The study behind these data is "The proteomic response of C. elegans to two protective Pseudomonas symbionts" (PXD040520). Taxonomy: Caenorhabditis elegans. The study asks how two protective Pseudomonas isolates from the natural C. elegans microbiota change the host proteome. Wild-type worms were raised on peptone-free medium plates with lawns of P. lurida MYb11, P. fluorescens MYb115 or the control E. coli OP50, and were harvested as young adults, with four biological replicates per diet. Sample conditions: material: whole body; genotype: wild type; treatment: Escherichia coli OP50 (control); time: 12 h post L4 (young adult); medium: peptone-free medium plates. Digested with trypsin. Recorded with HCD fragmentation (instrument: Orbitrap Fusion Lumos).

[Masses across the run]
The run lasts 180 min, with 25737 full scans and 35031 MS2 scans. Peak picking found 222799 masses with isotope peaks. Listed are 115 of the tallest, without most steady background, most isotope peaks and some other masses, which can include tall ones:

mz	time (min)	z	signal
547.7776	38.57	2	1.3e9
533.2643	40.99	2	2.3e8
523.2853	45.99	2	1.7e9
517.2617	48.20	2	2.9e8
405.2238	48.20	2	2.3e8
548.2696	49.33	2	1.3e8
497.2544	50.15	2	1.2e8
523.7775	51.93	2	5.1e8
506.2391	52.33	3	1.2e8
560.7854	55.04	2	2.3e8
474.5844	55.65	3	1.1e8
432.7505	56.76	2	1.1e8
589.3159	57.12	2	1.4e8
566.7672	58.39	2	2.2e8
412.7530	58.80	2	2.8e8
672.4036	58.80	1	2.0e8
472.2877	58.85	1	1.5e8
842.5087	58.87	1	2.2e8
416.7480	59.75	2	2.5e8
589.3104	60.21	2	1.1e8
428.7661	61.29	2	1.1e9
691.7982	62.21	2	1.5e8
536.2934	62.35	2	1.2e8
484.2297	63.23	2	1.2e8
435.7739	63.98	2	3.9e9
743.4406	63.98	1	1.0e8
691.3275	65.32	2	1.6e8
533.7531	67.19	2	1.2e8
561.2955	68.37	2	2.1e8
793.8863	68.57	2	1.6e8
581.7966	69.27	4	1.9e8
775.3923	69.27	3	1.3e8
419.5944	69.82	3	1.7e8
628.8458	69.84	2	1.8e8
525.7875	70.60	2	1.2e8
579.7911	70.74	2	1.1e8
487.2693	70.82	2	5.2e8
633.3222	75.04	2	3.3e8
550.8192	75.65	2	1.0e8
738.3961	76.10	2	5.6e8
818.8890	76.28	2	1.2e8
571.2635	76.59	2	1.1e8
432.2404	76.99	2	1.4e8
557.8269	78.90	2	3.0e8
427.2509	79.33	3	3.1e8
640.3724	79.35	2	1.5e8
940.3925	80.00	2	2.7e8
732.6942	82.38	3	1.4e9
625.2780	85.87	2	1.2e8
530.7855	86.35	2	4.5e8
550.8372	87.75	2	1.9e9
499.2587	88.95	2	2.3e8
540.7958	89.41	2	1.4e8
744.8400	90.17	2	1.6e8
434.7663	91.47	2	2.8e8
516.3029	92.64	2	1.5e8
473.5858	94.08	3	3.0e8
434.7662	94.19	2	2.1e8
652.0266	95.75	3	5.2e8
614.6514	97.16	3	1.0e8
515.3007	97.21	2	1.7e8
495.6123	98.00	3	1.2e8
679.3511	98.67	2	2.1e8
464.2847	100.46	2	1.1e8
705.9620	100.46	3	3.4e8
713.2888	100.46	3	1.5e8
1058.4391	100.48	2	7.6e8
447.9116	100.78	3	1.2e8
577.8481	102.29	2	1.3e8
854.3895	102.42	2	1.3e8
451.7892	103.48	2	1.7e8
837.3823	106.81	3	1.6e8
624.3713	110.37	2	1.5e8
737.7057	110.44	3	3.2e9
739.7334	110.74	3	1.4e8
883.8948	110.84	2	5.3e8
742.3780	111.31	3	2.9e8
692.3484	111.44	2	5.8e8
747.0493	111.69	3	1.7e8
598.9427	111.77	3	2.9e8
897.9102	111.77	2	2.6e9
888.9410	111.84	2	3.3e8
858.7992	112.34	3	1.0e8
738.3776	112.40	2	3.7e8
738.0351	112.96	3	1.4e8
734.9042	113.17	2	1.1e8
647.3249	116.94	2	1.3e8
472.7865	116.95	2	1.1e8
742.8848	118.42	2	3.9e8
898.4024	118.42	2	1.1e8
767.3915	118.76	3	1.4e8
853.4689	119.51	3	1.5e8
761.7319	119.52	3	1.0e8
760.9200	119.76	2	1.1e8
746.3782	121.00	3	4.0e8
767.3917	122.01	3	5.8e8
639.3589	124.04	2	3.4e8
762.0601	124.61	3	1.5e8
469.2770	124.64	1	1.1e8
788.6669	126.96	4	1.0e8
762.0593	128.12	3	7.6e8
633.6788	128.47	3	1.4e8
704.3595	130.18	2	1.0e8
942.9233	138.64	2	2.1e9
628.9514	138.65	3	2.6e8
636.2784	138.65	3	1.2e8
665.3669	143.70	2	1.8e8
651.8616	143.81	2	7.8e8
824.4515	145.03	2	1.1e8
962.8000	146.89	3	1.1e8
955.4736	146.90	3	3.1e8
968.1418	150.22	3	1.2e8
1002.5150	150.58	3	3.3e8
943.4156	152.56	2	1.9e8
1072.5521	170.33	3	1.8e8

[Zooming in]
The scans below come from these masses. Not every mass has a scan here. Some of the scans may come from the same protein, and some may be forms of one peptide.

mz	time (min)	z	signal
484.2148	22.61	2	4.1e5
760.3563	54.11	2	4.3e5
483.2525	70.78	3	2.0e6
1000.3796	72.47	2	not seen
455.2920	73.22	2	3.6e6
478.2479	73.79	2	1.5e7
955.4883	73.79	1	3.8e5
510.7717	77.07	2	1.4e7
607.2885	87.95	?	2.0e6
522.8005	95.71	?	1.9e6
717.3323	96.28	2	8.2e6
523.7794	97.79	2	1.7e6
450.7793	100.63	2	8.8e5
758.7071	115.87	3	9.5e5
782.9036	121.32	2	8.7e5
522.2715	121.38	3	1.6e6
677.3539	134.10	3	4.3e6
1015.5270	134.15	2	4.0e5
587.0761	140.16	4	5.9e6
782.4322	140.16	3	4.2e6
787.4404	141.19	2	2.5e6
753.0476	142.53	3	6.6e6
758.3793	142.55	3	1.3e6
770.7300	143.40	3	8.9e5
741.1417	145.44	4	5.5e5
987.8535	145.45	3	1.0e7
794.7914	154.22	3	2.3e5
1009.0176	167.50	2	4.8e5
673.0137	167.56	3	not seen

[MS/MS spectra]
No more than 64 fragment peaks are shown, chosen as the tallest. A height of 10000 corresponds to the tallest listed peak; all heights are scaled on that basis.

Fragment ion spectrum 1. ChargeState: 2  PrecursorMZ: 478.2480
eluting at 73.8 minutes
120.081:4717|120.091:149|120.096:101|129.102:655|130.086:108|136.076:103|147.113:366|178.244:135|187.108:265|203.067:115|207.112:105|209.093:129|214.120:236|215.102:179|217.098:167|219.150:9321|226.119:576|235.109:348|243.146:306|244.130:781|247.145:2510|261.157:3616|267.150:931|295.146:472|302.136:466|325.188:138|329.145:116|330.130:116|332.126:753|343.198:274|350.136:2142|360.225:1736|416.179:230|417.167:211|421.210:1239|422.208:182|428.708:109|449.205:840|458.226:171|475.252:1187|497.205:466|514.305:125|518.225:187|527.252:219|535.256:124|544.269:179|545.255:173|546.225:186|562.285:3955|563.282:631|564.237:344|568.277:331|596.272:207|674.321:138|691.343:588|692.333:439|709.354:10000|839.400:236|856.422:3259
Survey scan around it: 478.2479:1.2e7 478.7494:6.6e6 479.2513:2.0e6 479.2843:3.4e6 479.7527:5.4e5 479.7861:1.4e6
Likeliest peptide: VFFSDVNK
Estimated confidence: 99%
Runners-up: none
Fragment assignments:
| m/z | ion |
|---|---|
| 147.113 | y1 |
| 261.157 | y2 |
| 360.225 | y3 |
| 475.252 | y4 |
| 562.285 | y5 |
| 709.354 | y6 |
| 856.422 | y7 |
| 247.145 | b2 |
| 596.272 | b5 |
| 129.102 | y1-H2O |
| 130.086 | y1-NH3 |
| 243.146 | y2-H2O |
| 244.130 | y2-NH3 |
| 343.198 | y3-NH3 |
| 458.226 | y4-NH3 |
| 544.269 | y5-H2O |
| 545.255 | y5-NH3 |
| 691.343 | y6-H2O |
| 692.333 | y6-NH3 |
| 839.400 | y7-NH3 |
| 219.150 | a2 |
| 568.277 | a5 |
| 187.108 | internal DV-CO |
| 203.067 | internal SD |
| 207.112 | internal FS-CO |
| 214.120 | internal VN |
| 215.102 | internal DV |
| 217.098 | internal FS-H2O |
| 235.109 | internal FS |
| 267.150 | internal FF-CO |
| 295.146 | internal FF |
| 302.136 | internal SDV |
| 329.145 | internal DVN |
| 332.126 | internal FSD-H2O |
| 350.136 | internal FSD |
| 416.179 | internal SDVN |
| 449.205 | internal FSDV |
| 497.205 | internal FFSD |
| 120.081 | immonium F |

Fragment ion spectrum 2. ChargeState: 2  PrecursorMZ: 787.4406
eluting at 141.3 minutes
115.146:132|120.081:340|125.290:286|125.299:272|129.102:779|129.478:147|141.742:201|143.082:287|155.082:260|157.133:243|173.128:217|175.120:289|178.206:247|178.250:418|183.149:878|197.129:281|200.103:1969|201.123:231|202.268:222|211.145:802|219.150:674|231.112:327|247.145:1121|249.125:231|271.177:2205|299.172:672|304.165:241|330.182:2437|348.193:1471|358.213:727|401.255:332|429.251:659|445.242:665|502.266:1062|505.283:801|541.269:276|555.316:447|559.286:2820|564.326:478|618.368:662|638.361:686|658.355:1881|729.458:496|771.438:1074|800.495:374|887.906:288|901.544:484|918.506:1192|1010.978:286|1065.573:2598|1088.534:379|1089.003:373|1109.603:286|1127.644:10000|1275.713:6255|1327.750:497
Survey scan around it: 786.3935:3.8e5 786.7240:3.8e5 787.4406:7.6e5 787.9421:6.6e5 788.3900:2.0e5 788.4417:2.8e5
Likeliest peptide: AAGVPIFFIVGGPGSGK
Estimated confidence: 99%
Runners-up: none
Fragment assignments:
| m/z | ion |
|---|---|
| 348.193 | y4 |
| 445.242 | y5 |
| 502.266 | y6 |
| 559.286 | y7 |
| 658.355 | y8 |
| 771.438 | y9 |
| 918.506 | y10 |
| 1065.573 | y11 |
| 1275.713 | y13 |
| 638.361 | y13^2+ |
| 143.082 | b2 |
| 200.103 | b3 |
| 299.172 | b4 |
| 129.102 | y1-H2O |
| 330.182 | y4-H2O |
| 271.177 | a4 |
| 155.082 | internal GP |
| 183.149 | internal PI-CO |
| 197.129 | internal VP |
| 211.145 | internal PI |
| 358.213 | internal PIF |
| 505.283 | internal PIFF |
| 618.368 | internal PIFFI |
| 120.081 | immonium F |

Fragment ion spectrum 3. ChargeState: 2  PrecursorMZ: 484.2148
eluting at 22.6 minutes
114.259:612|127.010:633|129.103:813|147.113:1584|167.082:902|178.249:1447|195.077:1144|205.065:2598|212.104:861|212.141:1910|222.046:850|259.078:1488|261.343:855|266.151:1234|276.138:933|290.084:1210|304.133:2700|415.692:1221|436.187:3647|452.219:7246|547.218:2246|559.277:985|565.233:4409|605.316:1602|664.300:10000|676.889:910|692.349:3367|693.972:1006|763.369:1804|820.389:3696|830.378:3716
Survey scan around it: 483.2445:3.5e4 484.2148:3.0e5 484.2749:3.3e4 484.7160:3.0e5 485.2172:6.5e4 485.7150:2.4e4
Likeliest peptide: M(ox)GVVEC(cam)EK
Estimated confidence: 99%
Runners-up: none
Fragment assignments:
| m/z | ion |
|---|---|
| 147.113 | y1 |
| 436.187 | y3 |
| 565.233 | y4 |
| 664.300 | y5 |
| 763.369 | y6 |
| 820.389 | y7 |
| 205.065 | b2 |
| 304.133 | b3 |
| 129.103 | y1-H2O |
| 547.218 | y4-H2O |
| 276.138 | a3 |
| 452.219 | precursor-CH4SO^2+ |

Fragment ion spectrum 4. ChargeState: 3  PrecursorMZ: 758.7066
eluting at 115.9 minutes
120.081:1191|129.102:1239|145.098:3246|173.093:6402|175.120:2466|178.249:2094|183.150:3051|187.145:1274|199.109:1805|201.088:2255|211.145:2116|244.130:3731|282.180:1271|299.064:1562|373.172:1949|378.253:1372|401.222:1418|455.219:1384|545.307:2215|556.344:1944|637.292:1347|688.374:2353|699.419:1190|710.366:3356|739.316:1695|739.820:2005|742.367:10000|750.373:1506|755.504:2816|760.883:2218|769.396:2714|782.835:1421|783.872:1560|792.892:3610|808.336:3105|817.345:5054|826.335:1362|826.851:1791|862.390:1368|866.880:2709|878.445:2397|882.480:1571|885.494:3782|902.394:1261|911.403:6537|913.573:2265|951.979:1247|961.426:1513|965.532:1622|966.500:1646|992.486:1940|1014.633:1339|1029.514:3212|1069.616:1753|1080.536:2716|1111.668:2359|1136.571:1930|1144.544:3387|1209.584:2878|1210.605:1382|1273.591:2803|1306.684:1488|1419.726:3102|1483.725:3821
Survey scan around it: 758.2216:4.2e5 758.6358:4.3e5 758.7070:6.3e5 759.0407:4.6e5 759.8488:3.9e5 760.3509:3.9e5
Likeliest peptide: TAAEFGLTPIEN(deam)M(ox)LSHQLER
Estimated confidence: 99%
Runners-up: none
Fragment assignments:
| m/z | ion |
|---|---|
| 175.120 | y1 |
| 545.307 | y4 |
| 769.396 | y6 |
| 882.480 | y7 |
| 1029.514 | y8 |
| 1144.544 | y9 |
| 1273.591 | y10 |
| 637.292 | y10^2+ |
| 1483.725 | y12 |
| 742.367 | y12^2+ |
| 792.892 | y13^2+ |
| 173.093 | b2 |
| 244.130 | b3 |
| 373.172 | b4 |
| 1209.584 | y10-CH4SO |
| 1419.726 | y12-CH4SO |
| 710.366 | y12-CH4SO^2+ |
| 145.098 | a2 |
| 120.081 | immonium F |

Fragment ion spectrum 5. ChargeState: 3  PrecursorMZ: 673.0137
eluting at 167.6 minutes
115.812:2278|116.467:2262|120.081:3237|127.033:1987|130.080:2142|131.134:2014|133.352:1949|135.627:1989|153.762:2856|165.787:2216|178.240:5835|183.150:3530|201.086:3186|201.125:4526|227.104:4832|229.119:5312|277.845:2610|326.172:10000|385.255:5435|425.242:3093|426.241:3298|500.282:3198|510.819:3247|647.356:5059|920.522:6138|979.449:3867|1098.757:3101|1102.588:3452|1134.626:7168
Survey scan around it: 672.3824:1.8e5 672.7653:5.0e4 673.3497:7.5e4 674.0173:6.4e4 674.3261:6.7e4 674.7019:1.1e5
Likeliest peptide: DLAEPELFGPTSLFDLPR
Estimated confidence: 90%
Runners-up: none
Fragment assignments:
| m/z | ion |
|---|---|
| 385.255 | y3 |
| 500.282 | y4 |
| 647.356 | y5 |
| 1102.588 | y10 |
| 229.119 | b2 |
| 201.125 | a2 |
| 326.172 | internal DLP |
| 120.081 | immonium F |

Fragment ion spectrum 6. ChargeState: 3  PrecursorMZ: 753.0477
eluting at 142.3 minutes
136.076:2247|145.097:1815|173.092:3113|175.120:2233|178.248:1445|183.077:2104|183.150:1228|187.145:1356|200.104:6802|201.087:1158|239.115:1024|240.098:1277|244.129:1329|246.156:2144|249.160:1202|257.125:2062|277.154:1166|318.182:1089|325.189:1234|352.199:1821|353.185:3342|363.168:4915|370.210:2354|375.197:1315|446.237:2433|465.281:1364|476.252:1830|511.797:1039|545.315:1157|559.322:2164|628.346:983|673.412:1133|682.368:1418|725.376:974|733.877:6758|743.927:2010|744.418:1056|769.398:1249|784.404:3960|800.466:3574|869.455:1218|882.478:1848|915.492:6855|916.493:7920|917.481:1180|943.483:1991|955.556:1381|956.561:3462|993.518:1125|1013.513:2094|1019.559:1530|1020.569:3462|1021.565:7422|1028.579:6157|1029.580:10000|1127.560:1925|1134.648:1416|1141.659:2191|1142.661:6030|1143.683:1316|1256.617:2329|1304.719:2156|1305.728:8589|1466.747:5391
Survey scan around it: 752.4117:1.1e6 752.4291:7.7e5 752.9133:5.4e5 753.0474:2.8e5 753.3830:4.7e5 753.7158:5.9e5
Relative to scan 4, this peptide measures about 16.98 Da lighter. Shared peaks include that scan's b2, b3, y1, y6 and y7. Moved by the same mass, divided by the ion's charge: scan 4's y9 to 1127.560, y10 to 1256.617, y12 to 1466.747, y12^2+ to 733.877, y13^2+ to 784.404.
Likeliest peptide: TAAEFGLTPIENMLSHQLER
Estimated confidence: 99%
Runners-up: none
Fragment assignments:
| m/z | ion |
|---|---|
| 175.120 | y1 |
| 682.368 | y5 |
| 769.398 | y6 |
| 882.478 | y7 |
| 1013.513 | y8 |
| 1127.560 | y9 |
| 1256.617 | y10 |
| 1466.747 | y12 |
| 733.877 | y12^2+ |
| 784.404 | y13^2+ |
| 869.455 | y15^2+ |
| 173.092 | b2 |
| 244.129 | b3 |
| 145.097 | a2 |
| 318.182 | internal FGL |

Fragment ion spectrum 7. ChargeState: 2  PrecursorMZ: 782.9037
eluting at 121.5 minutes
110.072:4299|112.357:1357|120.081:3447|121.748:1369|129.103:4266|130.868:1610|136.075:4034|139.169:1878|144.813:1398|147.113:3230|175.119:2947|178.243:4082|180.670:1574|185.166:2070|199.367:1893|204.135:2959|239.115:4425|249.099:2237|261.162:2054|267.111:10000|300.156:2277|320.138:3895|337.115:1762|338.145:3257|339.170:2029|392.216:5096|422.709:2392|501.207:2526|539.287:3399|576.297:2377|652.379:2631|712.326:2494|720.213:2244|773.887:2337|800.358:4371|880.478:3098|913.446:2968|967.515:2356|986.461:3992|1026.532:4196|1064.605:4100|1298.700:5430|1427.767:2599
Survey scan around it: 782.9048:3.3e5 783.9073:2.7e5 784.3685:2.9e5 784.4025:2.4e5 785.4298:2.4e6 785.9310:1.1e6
Likeliest peptide: HEAYAIDILFSTGK
Estimated confidence: 99%
Runners-up: none
Fragment assignments:
| m/z | ion |
|---|---|
| 147.113 | y1 |
| 204.135 | y2 |
| 392.216 | y4 |
| 539.287 | y5 |
| 652.379 | y6 |
| 880.478 | y8 |
| 1064.605 | y10 |
| 1298.700 | y12 |
| 1427.767 | y13 |
| 267.111 | b2 |
| 338.145 | b3 |
| 501.207 | b4 |
| 800.358 | b7 |
| 913.446 | b8 |
| 1026.532 | b9 |
| 129.103 | y1-H2O |
| 249.099 | b2-H2O |
| 320.138 | b3-H2O |
| 239.115 | a2 |
| 773.887 | precursor-H2O^2+ |
| 261.162 | internal LF |
| 300.156 | internal AID |
| 110.072 | immonium H |
| 120.081 | immonium F |
| 136.075 | immonium Y |

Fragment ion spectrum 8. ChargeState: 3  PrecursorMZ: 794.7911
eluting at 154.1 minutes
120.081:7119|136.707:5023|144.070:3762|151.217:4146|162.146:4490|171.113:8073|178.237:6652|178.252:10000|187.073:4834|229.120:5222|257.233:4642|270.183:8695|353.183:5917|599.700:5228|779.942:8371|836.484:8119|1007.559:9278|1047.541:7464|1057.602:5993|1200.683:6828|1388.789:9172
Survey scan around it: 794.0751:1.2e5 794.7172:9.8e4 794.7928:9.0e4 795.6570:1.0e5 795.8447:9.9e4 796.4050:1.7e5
Likeliest peptide: VAVVGEGVIGLSTATAILDLAEKR
Estimated confidence: 90%
Runners-up: none
Fragment assignments:
| m/z | ion |
|---|---|
| 1200.683 | y11 |
| 1388.789 | y13 |
| 779.942 | y15^2+ |
| 836.484 | y16^2+ |
| 1007.559 | y20^2+ |
| 171.113 | b2 |
| 270.183 | b3 |
| 229.120 | internal LD |

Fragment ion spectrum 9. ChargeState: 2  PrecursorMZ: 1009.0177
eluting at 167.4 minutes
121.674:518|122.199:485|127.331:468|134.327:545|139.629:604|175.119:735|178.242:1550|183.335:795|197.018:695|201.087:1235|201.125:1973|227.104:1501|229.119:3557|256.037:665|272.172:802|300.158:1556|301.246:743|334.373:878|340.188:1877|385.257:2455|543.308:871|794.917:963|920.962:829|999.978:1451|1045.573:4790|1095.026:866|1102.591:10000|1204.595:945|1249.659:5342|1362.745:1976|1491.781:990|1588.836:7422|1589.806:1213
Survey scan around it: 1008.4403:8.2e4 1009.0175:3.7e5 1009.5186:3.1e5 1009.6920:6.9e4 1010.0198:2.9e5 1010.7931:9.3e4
The same neutral mass as scan 5, in a different charge state and at about the same time. Shared peaks include that scan's b2, y3 and y10.
Likeliest peptide: DLAEPELFGPTSLFDLPR
Estimated confidence: 99%
Runners-up: none
Fragment assignments:
| m/z | ion |
|---|---|
| 175.119 | y1 |
| 272.172 | y2 |
| 385.257 | y3 |
| 1045.573 | y9 |
| 1102.591 | y10 |
| 1249.659 | y11 |
| 1362.745 | y12 |
| 1491.781 | y13 |
| 1588.836 | y14 |
| 794.917 | y14^2+ |
| 229.119 | b2 |
| 300.158 | b3 |
| 201.125 | a2 |
| 201.087 | internal AE |
| 227.104 | internal EP |
| 340.188 | internal PEL |

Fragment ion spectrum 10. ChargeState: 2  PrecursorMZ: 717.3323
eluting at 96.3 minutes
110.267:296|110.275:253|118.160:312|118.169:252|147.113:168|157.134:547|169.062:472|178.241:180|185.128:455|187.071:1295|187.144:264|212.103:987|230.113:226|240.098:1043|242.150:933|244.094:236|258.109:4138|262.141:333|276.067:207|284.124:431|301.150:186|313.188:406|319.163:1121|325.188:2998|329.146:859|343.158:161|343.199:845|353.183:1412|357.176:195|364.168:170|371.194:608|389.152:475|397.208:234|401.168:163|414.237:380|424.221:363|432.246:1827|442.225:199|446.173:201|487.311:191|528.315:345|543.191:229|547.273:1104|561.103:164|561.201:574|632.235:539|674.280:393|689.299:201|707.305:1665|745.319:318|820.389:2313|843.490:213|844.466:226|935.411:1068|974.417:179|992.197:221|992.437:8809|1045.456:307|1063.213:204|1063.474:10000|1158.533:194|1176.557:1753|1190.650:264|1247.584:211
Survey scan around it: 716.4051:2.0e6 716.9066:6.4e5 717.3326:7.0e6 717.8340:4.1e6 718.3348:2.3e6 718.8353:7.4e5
Likeliest peptide: EGAIAGDLC(cam)DLGDK
Estimated confidence: 99%
Runners-up: none
Fragment assignments:
| m/z | ion |
|---|---|
| 147.113 | y1 |
| 262.141 | y2 |
| 319.163 | y3 |
| 432.246 | y4 |
| 547.273 | y5 |
| 707.305 | y6 |
| 820.389 | y7 |
| 935.411 | y8 |
| 992.437 | y9 |
| 1063.474 | y10 |
| 1176.557 | y11 |
| 1247.584 | y12 |
| 187.071 | b2 |
| 258.109 | b3 |
| 371.194 | b4 |
| 301.150 | y3-H2O |
| 414.237 | y4-H2O |
| 689.299 | y6-H2O |
| 974.417 | y9-H2O |
| 1045.456 | y10-H2O |
| 169.062 | b2-H2O |
| 240.098 | b3-H2O |
| 353.183 | b4-H2O |
| 424.221 | b5-H2O |
| 230.113 | a3 |
| 343.199 | a4 |
| 157.134 | internal AI-CO |
| 185.128 | internal AI |
| 242.150 | internal GAI |
| 244.094 | internal AGD |
| 276.067 | internal C(cam)D |
| 313.188 | internal GAIA |
| 357.176 | internal IAGD |
| 389.152 | internal DLC(cam) |
| 401.168 | internal DLGD |
| 446.173 | internal GDLC(cam) |

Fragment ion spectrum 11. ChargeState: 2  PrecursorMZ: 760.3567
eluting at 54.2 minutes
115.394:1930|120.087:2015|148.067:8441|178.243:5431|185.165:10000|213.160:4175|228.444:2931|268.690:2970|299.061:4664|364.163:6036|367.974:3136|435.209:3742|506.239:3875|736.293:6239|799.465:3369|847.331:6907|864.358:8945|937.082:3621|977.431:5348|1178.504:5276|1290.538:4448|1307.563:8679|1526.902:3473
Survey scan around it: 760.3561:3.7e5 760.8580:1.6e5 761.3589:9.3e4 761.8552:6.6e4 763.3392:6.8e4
Likeliest peptide: VIENSIQDDAAC(cam)GK
Estimated confidence: 99%
Runners-up: none
Fragment assignments:
| m/z | ion |
|---|---|
| 364.163 | y3 |
| 435.209 | y4 |
| 506.239 | y5 |
| 736.293 | y7 |
| 864.358 | y8 |
| 977.431 | y9 |
| 1178.504 | y11 |
| 1307.563 | y12 |
| 213.160 | b2 |
| 847.331 | y8-NH3 |
| 1290.538 | y12-NH3 |
| 185.165 | a2 |

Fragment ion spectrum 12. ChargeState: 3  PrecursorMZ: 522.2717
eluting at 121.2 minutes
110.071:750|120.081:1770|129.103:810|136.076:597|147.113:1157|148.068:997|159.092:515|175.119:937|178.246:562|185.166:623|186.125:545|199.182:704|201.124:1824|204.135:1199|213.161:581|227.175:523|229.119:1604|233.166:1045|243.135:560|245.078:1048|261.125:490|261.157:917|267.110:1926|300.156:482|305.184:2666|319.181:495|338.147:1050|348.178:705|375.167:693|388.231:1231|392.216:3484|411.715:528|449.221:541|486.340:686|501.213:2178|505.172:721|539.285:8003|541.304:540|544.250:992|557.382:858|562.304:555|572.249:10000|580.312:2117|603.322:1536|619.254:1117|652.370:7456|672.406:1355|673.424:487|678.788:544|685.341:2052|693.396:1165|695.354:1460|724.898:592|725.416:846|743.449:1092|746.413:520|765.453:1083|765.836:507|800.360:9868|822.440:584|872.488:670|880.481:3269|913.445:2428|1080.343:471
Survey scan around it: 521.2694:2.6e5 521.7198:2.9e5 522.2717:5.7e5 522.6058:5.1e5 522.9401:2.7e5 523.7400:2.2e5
The same neutral mass as scan 7, at another charge and at about the same time. Recurring here: that scan's b7, b8, y1, y2, y4, y5, y6 and y8.
Likeliest peptide: HEAYAIDILFSTGK
Estimated confidence: 99%
Runners-up: none
Fragment assignments:
| m/z | ion |
|---|---|
| 147.113 | y1 |
| 204.135 | y2 |
| 305.184 | y3 |
| 392.216 | y4 |
| 539.285 | y5 |
| 652.370 | y6 |
| 765.453 | y7 |
| 880.481 | y8 |
| 267.110 | b2 |
| 338.147 | b3 |
| 501.213 | b4 |
| 572.249 | b5 |
| 800.360 | b7 |
| 913.445 | b8 |
| 129.103 | y1-H2O |
| 186.125 | y2-H2O |
| 199.182 | internal IL-CO |
| 201.124 | internal ID-CO |
| 227.175 | internal IL |
| 229.119 | internal ID |
| 300.156 | internal AID |
| 110.071 | immonium H |
| 120.081 | immonium F |
| 136.076 | immonium Y |

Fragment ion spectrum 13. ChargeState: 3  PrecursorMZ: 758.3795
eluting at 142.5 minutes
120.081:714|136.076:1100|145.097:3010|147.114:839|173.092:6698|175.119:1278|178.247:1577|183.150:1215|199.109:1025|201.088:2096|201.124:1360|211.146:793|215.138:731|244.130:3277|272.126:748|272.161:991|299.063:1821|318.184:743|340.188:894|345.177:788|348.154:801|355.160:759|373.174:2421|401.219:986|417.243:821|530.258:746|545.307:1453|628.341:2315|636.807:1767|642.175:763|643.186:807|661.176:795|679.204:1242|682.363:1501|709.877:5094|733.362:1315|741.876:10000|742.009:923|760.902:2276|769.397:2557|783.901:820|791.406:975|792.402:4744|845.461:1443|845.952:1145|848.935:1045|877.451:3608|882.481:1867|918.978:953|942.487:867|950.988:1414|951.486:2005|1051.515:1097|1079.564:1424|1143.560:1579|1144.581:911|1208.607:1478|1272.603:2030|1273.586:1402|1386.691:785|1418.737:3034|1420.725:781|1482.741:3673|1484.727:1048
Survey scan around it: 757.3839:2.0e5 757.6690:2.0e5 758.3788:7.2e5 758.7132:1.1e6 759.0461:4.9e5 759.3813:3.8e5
Compared with scan 4, the neutral mass is about 0.98 Da lighter. The peaks in common include that scan's b2, b3, b4, y1, y4, y6 and y7. Shifted by that mass, divided by the ion's charge: that scan's y9 to 1143.560, y10 to 1272.603, y10^2+ to 636.807, y12 to 1482.741, y12^2+ to 741.876.
Likeliest peptide: TAAEFGLTPIENM(ox)LSHQLER
Estimated confidence: 99%
Runners-up: none
Fragment assignments:
| m/z | ion |
|---|---|
| 175.119 | y1 |
| 417.243 | y3 |
| 545.307 | y4 |
| 682.363 | y5 |
| 769.397 | y6 |
| 882.481 | y7 |
| 1143.560 | y9 |
| 1272.603 | y10 |
| 636.807 | y10^2+ |
| 1482.741 | y12 |
| 741.876 | y12^2+ |
| 792.402 | y13^2+ |
| 848.935 | y14^2+ |
| 877.451 | y15^2+ |
| 950.988 | y16^2+ |
| 173.092 | b2 |
| 244.130 | b3 |
| 373.174 | b4 |
| 791.406 | b8 |
| 1079.564 | y9-CH4SO |
| 1208.607 | y10-CH4SO |
| 1418.737 | y12-CH4SO |
| 709.877 | y12-CH4SO^2+ |
| 733.362 | y12-NH3^2+ |
| 355.160 | b4-H2O |
| 145.097 | a2 |
| 345.177 | a4 |
| 183.150 | internal PI-CO |
| 199.109 | internal TP |
| 201.088 | internal AE |
| 201.124 | internal LS |
| 211.146 | internal PI |
| 215.138 | internal LT |
| 272.126 | internal AAE |
| 272.161 | internal GLT |
| 318.184 | internal FGL |
| 340.188 | internal PIE |
| 348.154 | internal AEF |
| 120.081 | immonium F |
| 951.486 | y16^2+ isotope |

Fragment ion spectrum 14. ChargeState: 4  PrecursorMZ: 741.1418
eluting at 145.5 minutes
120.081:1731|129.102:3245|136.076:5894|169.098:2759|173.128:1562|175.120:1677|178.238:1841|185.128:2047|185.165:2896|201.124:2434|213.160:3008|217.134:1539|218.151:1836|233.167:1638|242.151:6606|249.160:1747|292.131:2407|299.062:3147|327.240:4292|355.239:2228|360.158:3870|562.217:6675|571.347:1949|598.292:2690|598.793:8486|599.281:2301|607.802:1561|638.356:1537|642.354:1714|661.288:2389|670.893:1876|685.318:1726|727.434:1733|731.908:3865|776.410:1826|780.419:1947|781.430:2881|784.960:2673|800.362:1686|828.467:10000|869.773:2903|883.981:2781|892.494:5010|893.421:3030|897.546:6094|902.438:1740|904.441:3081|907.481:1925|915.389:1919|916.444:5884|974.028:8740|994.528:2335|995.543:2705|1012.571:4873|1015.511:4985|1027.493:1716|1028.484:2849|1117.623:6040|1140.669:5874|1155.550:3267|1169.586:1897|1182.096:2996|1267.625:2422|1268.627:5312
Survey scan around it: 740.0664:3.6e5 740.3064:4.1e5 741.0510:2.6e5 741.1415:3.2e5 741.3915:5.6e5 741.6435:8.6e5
Likeliest peptide: IAGLPFDSDVYQSDLTVKDPELQAVLK
Estimated confidence: 99%
Runners-up: none
Fragment assignments:
| m/z | ion |
|---|---|
| 897.546 | y8 |
| 1012.571 | y9 |
| 1140.669 | y10 |
| 670.893 | y12^2+ |
| 727.434 | y13^2+ |
| 784.960 | y14^2+ |
| 828.467 | y15^2+ |
| 892.494 | y16^2+ |
| 974.028 | y17^2+ |
| 1182.096 | y21^2+ |
| 869.773 | y23^3+ |
| 907.481 | y24^3+ |
| 185.128 | b2 |
| 242.151 | b3 |
| 355.239 | b4 |
| 916.444 | b9 |
| 1015.511 | b10 |
| 129.102 | y1-H2O |
| 995.543 | y9-NH3 |
| 883.981 | y16-NH3^2+ |
| 327.240 | a4 |
| 173.128 | internal TV-CO |
| 185.165 | internal VL-CO |
| 201.124 | internal TV |
| 213.160 | internal VL |
| 292.131 | internal YQ |
| 360.158 | internal PFD |
| 562.217 | internal PFDSD |
| 638.356 | internal PELQAV |
| 661.288 | internal PFDSDV |
| 120.081 | immonium F |
| 136.076 | immonium Y |

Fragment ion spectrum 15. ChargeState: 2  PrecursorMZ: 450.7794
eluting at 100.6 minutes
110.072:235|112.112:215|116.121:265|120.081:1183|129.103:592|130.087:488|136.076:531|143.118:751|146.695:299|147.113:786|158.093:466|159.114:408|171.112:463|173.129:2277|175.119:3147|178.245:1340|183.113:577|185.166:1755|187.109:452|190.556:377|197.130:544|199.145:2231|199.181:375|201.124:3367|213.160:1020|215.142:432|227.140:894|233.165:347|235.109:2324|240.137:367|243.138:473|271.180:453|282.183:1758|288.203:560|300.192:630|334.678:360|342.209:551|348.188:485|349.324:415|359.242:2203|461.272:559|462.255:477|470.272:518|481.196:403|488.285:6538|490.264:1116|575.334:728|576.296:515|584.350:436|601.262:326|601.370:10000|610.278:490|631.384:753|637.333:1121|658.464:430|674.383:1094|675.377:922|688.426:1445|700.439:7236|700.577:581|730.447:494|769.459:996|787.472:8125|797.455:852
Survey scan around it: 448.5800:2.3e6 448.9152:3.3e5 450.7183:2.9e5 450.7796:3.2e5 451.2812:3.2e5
Likeliest peptide: LSVLEAIR
Estimated confidence: 99%
Runners-up: none
Fragment assignments:
| m/z | ion |
|---|---|
| 175.119 | y1 |
| 288.203 | y2 |
| 359.242 | y3 |
| 488.285 | y4 |
| 601.370 | y5 |
| 700.439 | y6 |
| 787.472 | y7 |
| 201.124 | b2 |
| 300.192 | b3 |
| 158.093 | y1-NH3 |
| 271.180 | y2-NH3 |
| 470.272 | y4-H2O |
| 769.459 | y7-H2O |
| 183.113 | b2-H2O |
| 282.183 | b3-H2O |
| 173.129 | a2 |
| 159.114 | internal SV-CO |
| 185.166 | internal VL-CO |
| 187.109 | internal SV |
| 213.160 | internal VL |

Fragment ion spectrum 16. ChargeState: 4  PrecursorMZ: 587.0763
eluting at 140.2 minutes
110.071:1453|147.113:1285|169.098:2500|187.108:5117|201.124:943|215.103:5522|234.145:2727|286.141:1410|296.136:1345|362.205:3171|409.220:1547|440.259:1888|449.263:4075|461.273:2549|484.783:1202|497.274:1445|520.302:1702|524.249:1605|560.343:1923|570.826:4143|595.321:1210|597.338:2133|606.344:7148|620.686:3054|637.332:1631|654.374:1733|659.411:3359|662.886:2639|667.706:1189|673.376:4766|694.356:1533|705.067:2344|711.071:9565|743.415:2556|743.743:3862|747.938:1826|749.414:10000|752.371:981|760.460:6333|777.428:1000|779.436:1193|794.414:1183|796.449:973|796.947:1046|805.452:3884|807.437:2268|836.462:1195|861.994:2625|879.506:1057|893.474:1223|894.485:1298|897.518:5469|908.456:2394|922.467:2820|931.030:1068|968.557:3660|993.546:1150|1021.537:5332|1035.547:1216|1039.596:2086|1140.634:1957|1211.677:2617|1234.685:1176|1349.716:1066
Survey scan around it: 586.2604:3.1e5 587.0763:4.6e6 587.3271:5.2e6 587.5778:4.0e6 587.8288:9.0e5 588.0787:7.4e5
Likeliest peptide: VDLGTHIDGLIATAAHTVVVGASK
Estimated confidence: 99%
Runners-up: none
Fragment assignments:
| m/z | ion |
|---|---|
| 147.113 | y1 |
| 234.145 | y2 |
| 362.205 | y4 |
| 461.273 | y5 |
| 560.343 | y6 |
| 659.411 | y7 |
| 760.460 | y8 |
| 897.518 | y9 |
| 449.263 | y9^2+ |
| 968.557 | y10 |
| 484.783 | y10^2+ |
| 1039.596 | y11 |
| 520.302 | y11^2+ |
| 1140.634 | y12 |
| 570.826 | y12^2+ |
| 1211.677 | y13 |
| 606.344 | y13^2+ |
| 662.886 | y14^2+ |
| 747.938 | y16^2+ |
| 805.452 | y17^2+ |
| 861.994 | y18^2+ |
| 620.686 | y19^3+ |
| 654.374 | y20^3+ |
| 673.376 | y21^3+ |
| 711.071 | y22^3+ |
| 749.414 | y23^3+ |
| 215.103 | b2 |
| 908.456 | b9 |
| 1021.537 | b10 |
| 893.474 | b18^2+ |
| 879.506 | y9-H2O |
| 440.259 | y9-H2O^2+ |
| 597.338 | y13-H2O^2+ |
| 796.449 | y17-H2O^2+ |
| 796.947 | y17-NH3^2+ |
| 187.108 | a2 |
| 993.546 | a10 |
| 201.124 | internal TV |
| 286.141 | internal DLG |
| 296.136 | internal GTH |
| 409.220 | internal LGTH |
| 110.071 | immonium H |

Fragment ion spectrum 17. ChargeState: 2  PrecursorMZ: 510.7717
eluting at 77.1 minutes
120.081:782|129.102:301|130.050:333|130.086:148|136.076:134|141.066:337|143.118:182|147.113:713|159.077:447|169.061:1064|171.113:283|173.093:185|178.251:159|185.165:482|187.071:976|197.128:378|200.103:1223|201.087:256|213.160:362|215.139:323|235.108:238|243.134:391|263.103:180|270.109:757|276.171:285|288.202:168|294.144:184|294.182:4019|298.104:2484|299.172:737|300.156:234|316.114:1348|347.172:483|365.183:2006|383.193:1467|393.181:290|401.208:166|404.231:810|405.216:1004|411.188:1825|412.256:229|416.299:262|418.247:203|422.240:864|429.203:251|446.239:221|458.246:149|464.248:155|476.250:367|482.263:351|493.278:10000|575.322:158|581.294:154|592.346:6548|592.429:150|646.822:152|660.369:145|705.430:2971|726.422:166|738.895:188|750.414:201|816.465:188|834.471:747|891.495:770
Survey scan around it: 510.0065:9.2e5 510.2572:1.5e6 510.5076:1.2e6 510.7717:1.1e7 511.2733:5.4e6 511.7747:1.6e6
Likeliest peptide: EGELVAQFK
Estimated confidence: 99%
Runners-up: none
Fragment assignments:
| m/z | ion |
|---|---|
| 147.113 | y1 |
| 294.182 | y2 |
| 422.240 | y3 |
| 493.278 | y4 |
| 592.346 | y5 |
| 705.430 | y6 |
| 834.471 | y7 |
| 891.495 | y8 |
| 187.071 | b2 |
| 316.114 | b3 |
| 429.203 | b4 |
| 129.102 | y1-H2O |
| 130.086 | y1-NH3 |
| 276.171 | y2-H2O |
| 404.231 | y3-H2O |
| 405.216 | y3-NH3 |
| 476.250 | y4-NH3 |
| 575.322 | y5-NH3 |
| 816.465 | y7-H2O |
| 169.061 | b2-H2O |
| 298.104 | b3-H2O |
| 411.188 | b4-H2O |
| 581.294 | b6-H2O |
| 159.077 | a2 |
| 143.118 | internal VA-CO |
| 171.113 | internal VA |
| 185.165 | internal LV-CO |
| 200.103 | internal AQ |
| 213.160 | internal LV |
| 215.139 | internal EL-CO |
| 243.134 | internal EL |
| 299.172 | internal VAQ |
| 300.156 | internal GEL |
| 347.172 | internal AQF |
| 412.256 | internal LVAQ |
| 446.239 | internal VAQF |
| 120.081 | immonium F |

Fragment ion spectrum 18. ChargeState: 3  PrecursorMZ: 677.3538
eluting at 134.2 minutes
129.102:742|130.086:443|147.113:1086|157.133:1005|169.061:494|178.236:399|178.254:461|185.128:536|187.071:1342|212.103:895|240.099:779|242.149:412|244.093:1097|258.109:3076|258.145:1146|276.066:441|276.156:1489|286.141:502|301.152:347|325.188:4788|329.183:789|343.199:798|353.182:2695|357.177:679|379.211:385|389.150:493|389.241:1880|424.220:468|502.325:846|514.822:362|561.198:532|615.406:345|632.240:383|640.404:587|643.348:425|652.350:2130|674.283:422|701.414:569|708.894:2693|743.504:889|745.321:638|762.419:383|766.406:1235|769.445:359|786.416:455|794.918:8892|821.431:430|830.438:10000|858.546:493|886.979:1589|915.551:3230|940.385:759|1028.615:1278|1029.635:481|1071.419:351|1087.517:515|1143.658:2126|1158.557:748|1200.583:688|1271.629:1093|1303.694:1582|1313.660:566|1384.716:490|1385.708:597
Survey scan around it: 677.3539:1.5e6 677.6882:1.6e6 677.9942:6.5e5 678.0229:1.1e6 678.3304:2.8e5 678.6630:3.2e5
Against scan 10, the neutral mass is about 596.39 Da heavier. Shared peaks include scan 10's b2, b3 and y1. Moved by the same mass: scan 10's y3 to 915.551 (y8 here), y5 to 1143.658 (y10 here), y6 to 1303.694 (y11 here).
Likeliest peptide: EGAIAGDLC(cam)DLGDKLILEK
Estimated confidence: 99%
Runners-up: none
Fragment assignments:
| m/z | ion |
|---|---|
| 147.113 | y1 |
| 276.156 | y2 |
| 389.241 | y3 |
| 502.325 | y4 |
| 615.406 | y5 |
| 743.504 | y6 |
| 915.551 | y8 |
| 514.822 | y9^2+ |
| 1143.658 | y10 |
| 1303.694 | y11 |
| 652.350 | y11^2+ |
| 708.894 | y12^2+ |
| 766.406 | y13^2+ |
| 794.918 | y14^2+ |
| 830.438 | y15^2+ |
| 886.979 | y16^2+ |
| 187.071 | b2 |
| 258.109 | b3 |
| 129.102 | y1-H2O |
| 130.086 | y1-NH3 |
| 258.145 | y2-H2O |
| 643.348 | y11-H2O^2+ |
| 821.431 | y15-H2O^2+ |
| 169.061 | b2-H2O |
| 240.099 | b3-H2O |
| 353.182 | b4-H2O |
| 424.220 | b5-H2O |
| 157.133 | internal AI-CO |
| 185.128 | internal AI |
| 242.149 | internal GAI |
| 244.093 | internal AGD |
| 276.066 | internal C(cam)D |
| 286.141 | internal GDL |
| 301.152 | internal GDK |
| 357.177 | internal IAGD |
| 389.150 | internal DLC(cam) |

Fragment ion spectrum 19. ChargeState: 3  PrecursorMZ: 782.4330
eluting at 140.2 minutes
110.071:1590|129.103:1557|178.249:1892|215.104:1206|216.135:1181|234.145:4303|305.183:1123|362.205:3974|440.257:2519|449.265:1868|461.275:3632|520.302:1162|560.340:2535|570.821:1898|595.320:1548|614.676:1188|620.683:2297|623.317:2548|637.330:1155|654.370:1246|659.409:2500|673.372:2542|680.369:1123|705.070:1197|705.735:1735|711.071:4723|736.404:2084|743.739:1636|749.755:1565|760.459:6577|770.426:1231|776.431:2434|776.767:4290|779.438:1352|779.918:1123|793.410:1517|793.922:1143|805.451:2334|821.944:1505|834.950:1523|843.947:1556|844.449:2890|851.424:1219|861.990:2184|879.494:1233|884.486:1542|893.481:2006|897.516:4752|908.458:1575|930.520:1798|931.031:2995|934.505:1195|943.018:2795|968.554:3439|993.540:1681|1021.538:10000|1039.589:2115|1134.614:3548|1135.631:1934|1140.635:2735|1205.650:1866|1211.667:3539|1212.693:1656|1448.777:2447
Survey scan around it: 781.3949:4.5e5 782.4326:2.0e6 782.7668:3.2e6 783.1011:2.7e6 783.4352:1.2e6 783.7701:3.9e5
Same neutral mass as scan 16, in a different charge state and at about the same time. Shared peaks include scan 16's y11^2+, y12, y12^2+, y13, y17^2+, y18^2+, y21^3+ and y22^3+.
Likeliest peptide: VDLGTHIDGLIATAAHTVVVGASK
Estimated confidence: 99%
Runners-up: none
Fragment assignments:
| m/z | ion |
|---|---|
| 234.145 | y2 |
| 305.183 | y3 |
| 362.205 | y4 |
| 461.275 | y5 |
| 560.340 | y6 |
| 659.409 | y7 |
| 760.459 | y8 |
| 897.516 | y9 |
| 449.265 | y9^2+ |
| 968.554 | y10 |
| 1039.589 | y11 |
| 520.302 | y11^2+ |
| 1140.635 | y12 |
| 570.821 | y12^2+ |
| 1211.667 | y13 |
| 805.451 | y17^2+ |
| 861.990 | y18^2+ |
| 930.520 | y19^2+ |
| 673.372 | y21^3+ |
| 711.071 | y22^3+ |
| 215.104 | b2 |
| 623.317 | b6 |
| 736.404 | b7 |
| 851.424 | b8 |
| 908.458 | b9 |
| 1021.538 | b10 |
| 1134.614 | b11 |
| 1205.650 | b12 |
| 1448.777 | b15 |
| 793.410 | b16^2+ |
| 843.947 | b17^2+ |
| 893.481 | b18^2+ |
| 943.018 | b19^2+ |
| 129.103 | y1-H2O |
| 216.135 | y2-H2O |
| 879.494 | y9-H2O |
| 440.257 | y9-H2O^2+ |
| 654.370 | y14-NH3^2+ |
| 680.369 | b14-H2O^2+ |
| 834.950 | b17-H2O^2+ |
| 884.486 | b18-H2O^2+ |
| 595.320 | a6 |
| 993.540 | a10 |
| 776.431 | precursor-H2O^3+ |
| 776.767 | precursor-NH3^3+ |
| 110.071 | immonium H |
| 844.449 | b17^2+ isotope |

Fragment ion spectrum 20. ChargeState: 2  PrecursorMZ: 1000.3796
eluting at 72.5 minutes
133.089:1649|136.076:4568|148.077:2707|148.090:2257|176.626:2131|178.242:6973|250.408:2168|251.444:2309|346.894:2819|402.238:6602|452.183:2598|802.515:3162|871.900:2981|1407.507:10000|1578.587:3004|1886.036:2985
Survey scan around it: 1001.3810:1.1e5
Likeliest peptide: SGYDGLGDDDEDDEDGPTK
Estimated confidence: 60%
Runners-up: none of these [40%]
Fragment assignments:
| m/z | ion |
|---|---|
| 402.238 | y4 |
| 1407.507 | y13 |
| 136.076 | immonium Y |

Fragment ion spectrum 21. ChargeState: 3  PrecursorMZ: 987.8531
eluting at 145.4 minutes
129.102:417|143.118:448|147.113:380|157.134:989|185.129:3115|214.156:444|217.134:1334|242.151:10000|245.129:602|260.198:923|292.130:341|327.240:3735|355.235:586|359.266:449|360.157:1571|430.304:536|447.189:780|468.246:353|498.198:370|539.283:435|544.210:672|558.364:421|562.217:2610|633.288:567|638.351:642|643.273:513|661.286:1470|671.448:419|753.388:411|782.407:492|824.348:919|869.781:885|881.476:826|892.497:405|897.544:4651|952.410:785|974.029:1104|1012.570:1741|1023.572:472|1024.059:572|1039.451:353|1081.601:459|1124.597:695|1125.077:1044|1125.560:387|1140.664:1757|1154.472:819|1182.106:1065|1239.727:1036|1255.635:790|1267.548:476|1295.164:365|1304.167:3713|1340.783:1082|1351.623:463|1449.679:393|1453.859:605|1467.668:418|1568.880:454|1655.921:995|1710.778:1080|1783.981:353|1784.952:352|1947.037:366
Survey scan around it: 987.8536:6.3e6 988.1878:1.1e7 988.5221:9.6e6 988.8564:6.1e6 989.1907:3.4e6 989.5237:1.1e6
The same neutral mass as scan 14, in a different charge state and at about the same time. The peaks in common include that scan's b3, b4, y8, y9, y10, y16^2+, y17^2+ and y21^2+.
Likeliest peptide: IAGLPFDSDVYQSDLTVKDPELQAVLK
Estimated confidence: 99%
Runners-up: none
Fragment assignments:
| m/z | ion |
|---|---|
| 147.113 | y1 |
| 260.198 | y2 |
| 359.266 | y3 |
| 430.304 | y4 |
| 558.364 | y5 |
| 671.448 | y6 |
| 897.544 | y8 |
| 1012.570 | y9 |
| 1140.664 | y10 |
| 1239.727 | y11 |
| 1340.783 | y12 |
| 1453.859 | y13 |
| 1568.880 | y14 |
| 1655.921 | y15 |
| 1783.981 | y16 |
| 892.497 | y16^2+ |
| 1947.037 | y17 |
| 974.029 | y17^2+ |
| 1023.572 | y18^2+ |
| 1124.597 | y20^2+ |
| 1182.106 | y21^2+ |
| 1255.635 | y22^2+ |
| 1304.167 | y23^2+ |
| 185.129 | b2 |
| 242.151 | b3 |
| 355.235 | b4 |
| 129.102 | y1-H2O |
| 1295.164 | y23-H2O^2+ |
| 157.134 | a2 |
| 214.156 | a3 |
| 327.240 | a4 |
| 217.134 | internal PF-CO |
| 245.129 | internal PF |
| 292.130 | internal YQ |
| 360.157 | internal PFD |
| 447.189 | internal PFDS |
| 468.246 | internal PELQ |
| 539.283 | internal PELQA |
| 562.217 | internal PFDSD |
| 638.351 | internal PELQAV |
| 661.286 | internal PFDSDV |

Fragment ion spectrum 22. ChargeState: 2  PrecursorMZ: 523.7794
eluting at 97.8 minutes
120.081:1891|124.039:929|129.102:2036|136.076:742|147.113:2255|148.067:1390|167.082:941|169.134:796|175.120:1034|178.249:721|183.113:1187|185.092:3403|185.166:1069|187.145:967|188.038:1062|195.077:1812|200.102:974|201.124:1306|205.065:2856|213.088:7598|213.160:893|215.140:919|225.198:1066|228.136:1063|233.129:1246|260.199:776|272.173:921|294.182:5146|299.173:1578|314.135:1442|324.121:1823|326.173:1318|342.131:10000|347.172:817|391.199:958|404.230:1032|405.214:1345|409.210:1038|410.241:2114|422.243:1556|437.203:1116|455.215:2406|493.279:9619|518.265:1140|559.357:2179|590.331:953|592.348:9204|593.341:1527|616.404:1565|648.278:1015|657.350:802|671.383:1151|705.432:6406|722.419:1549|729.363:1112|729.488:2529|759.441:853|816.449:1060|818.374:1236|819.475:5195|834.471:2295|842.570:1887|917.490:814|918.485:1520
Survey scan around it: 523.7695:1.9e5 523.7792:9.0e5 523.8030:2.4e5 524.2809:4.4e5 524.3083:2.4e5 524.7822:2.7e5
Against scan 17, the neutral mass is about 26.02 Da heavier. Recurring here: scan 17's y1, y2, y3, y4, y5, y6 and y7. Moved by the same mass: that scan's b2 to 213.088, b3 to 342.131, b4 to 455.215.
Likeliest peptide: (+26)-EGELVAQFK
Estimated confidence: 85%
Runners-up: none of these [15%]
Fragment assignments:
| m/z | ion |
|---|---|
| 147.113 | y1 |
| 294.182 | y2 |
| 422.243 | y3 |
| 493.279 | y4 |
| 592.348 | y5 |
| 705.432 | y6 |
| 834.471 | y7 |
| 213.088 | b2 |
| 342.131 | b3 |
| 455.215 | b4 |
| 129.102 | y1-H2O |
| 404.230 | y3-H2O |
| 405.214 | y3-NH3 |
| 195.077 | b2-H2O |
| 324.121 | b3-H2O |
| 437.203 | b4-H2O |
| 185.092 | a2 |
| 314.135 | a3 |
| 185.166 | internal LV-CO |
| 200.102 | internal AQ |
| 213.160 | internal LV |
| 299.173 | internal VAQ |
| 347.172 | internal AQF |
| 120.081 | immonium F |

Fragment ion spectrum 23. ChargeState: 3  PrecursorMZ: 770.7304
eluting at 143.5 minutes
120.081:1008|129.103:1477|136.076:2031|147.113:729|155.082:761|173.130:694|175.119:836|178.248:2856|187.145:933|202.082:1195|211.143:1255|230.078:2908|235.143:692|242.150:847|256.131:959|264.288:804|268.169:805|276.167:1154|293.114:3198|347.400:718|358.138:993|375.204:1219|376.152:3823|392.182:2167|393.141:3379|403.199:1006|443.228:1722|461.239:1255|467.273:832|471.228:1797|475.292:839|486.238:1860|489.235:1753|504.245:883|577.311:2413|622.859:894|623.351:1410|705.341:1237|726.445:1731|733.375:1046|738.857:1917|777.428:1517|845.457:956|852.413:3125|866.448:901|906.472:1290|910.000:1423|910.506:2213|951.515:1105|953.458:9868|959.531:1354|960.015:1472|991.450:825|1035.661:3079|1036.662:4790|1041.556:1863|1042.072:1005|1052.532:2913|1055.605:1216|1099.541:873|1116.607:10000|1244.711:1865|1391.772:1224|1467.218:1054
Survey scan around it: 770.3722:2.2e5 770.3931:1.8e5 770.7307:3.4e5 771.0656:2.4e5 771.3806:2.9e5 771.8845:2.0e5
Likeliest peptide: NDYVENALFKPIESISFPAR
Estimated confidence: 99%
Runners-up: none
Fragment assignments:
| m/z | ion |
|---|---|
| 175.119 | y1 |
| 577.311 | y5 |
| 777.428 | y7 |
| 906.472 | y8 |
| 1116.607 | y10 |
| 1244.711 | y11 |
| 622.859 | y11^2+ |
| 1391.772 | y12 |
| 910.000 | y16^2+ |
| 959.531 | y17^2+ |
| 230.078 | b2 |
| 393.141 | b3 |
| 202.082 | a2 |
| 392.182 | internal YVE |
| 403.199 | internal SFPA |
| 120.081 | immonium F |
| 136.076 | immonium Y |
| 910.506 | y16^2+ isotope |

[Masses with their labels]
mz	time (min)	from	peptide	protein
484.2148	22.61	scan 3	M(ox)GVVEC(cam)EK	Peptidase M24 domain-containing protein (Q9N5B3)
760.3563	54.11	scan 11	VIENSIQDDAAC(cam)GK	Ribosomal RNA-processing protein 12-like conserved domain-containing protein (Q965N8)
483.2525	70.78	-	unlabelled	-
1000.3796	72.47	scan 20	SGYDGLGDDDEDDEDGPTK (uncertain)	Ribosomal RNA-processing protein 12-like conserved domain-containing protein (Q965N8), if the peptide is right
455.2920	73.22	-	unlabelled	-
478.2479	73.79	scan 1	VFFSDVNK	Peptidase M24 domain-containing protein (Q9N5B3)
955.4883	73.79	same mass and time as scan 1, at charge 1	VFFSDVNK	Peptidase M24 domain-containing protein (Q9N5B3)
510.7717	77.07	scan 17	EGELVAQFK	Peptidase M24 domain-containing protein (Q9N5B3)
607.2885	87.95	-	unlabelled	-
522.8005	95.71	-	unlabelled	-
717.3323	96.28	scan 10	EGAIAGDLC(cam)DLGDK	Peptidase M24 domain-containing protein (Q9N5B3)
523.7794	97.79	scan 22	(+26)-EGELVAQFK	Peptidase M24 domain-containing protein (Q9N5B3)
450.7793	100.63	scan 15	LSVLEAIR	Ribosomal RNA-processing protein 12-like conserved domain-containing protein (Q965N8)
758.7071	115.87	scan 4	TAAEFGLTPIEN(deam)M(ox)LSHQLER	Peptidase M24 domain-containing protein (Q9N5B3)
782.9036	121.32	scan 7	HEAYAIDILFSTGK	Peptidase M24 domain-containing protein (Q9N5B3)
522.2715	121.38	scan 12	HEAYAIDILFSTGK	Peptidase M24 domain-containing protein (Q9N5B3)
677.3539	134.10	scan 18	EGAIAGDLC(cam)DLGDKLILEK	Peptidase M24 domain-containing protein (Q9N5B3)
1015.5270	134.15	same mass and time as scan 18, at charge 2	EGAIAGDLC(cam)DLGDKLILEK	Peptidase M24 domain-containing protein (Q9N5B3)
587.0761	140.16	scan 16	VDLGTHIDGLIATAAHTVVVGASK	Peptidase M24 domain-containing protein (Q9N5B3)
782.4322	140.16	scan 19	VDLGTHIDGLIATAAHTVVVGASK	Peptidase M24 domain-containing protein (Q9N5B3)
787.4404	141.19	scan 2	AAGVPIFFIVGGPGSGK	F38B2.4
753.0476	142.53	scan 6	TAAEFGLTPIENMLSHQLER	Peptidase M24 domain-containing protein (Q9N5B3)
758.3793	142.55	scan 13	TAAEFGLTPIENM(ox)LSHQLER	Peptidase M24 domain-containing protein (Q9N5B3)
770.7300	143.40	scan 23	NDYVENALFKPIESISFPAR	Ribosomal RNA-processing protein 12-like conserved domain-containing protein (Q965N8)
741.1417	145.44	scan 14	IAGLPFDSDVYQSDLTVKDPELQAVLK	Peptidase M24 domain-containing protein (Q9N5B3)
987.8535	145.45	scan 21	IAGLPFDSDVYQSDLTVKDPELQAVLK	Peptidase M24 domain-containing protein (Q9N5B3)
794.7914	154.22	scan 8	VAVVGEGVIGLSTATAILDLAEKR	ddo-3
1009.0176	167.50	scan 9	DLAEPELFGPTSLFDLPR	ddo-3
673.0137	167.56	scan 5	DLAEPELFGPTSLFDLPR	ddo-3

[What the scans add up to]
- Scans 1, 3, 4, 6, 7, 10, 12, 13, 14, 16, 17, 18, 19, 21 and 22: 9 peptides of Peptidase M24 domain-containing protein (CELE_W08E12.7, Q9N5B3). These scans cover residues 52-70, 119-142, 184-203, 232-245, 275-282, 302-309, 323-331 and 344-370 of its 391 residues.
- Scans 5, 8 and 9: 2 peptides of D-aspartate oxidase 3 (ddo-3, O01739). These scans cover residues 20-43 and 134-151 of its 383 residues.
- Scans 11, 15 and 23: 3 peptides of Ribosomal RNA-processing protein 12-like conserved domain-containing protein (CELE_Y46E12BL.2, Q965N8). These scans cover residues 442-455, 702-709 and 809-828 of its 1334 residues. Scan 20 may belong here too.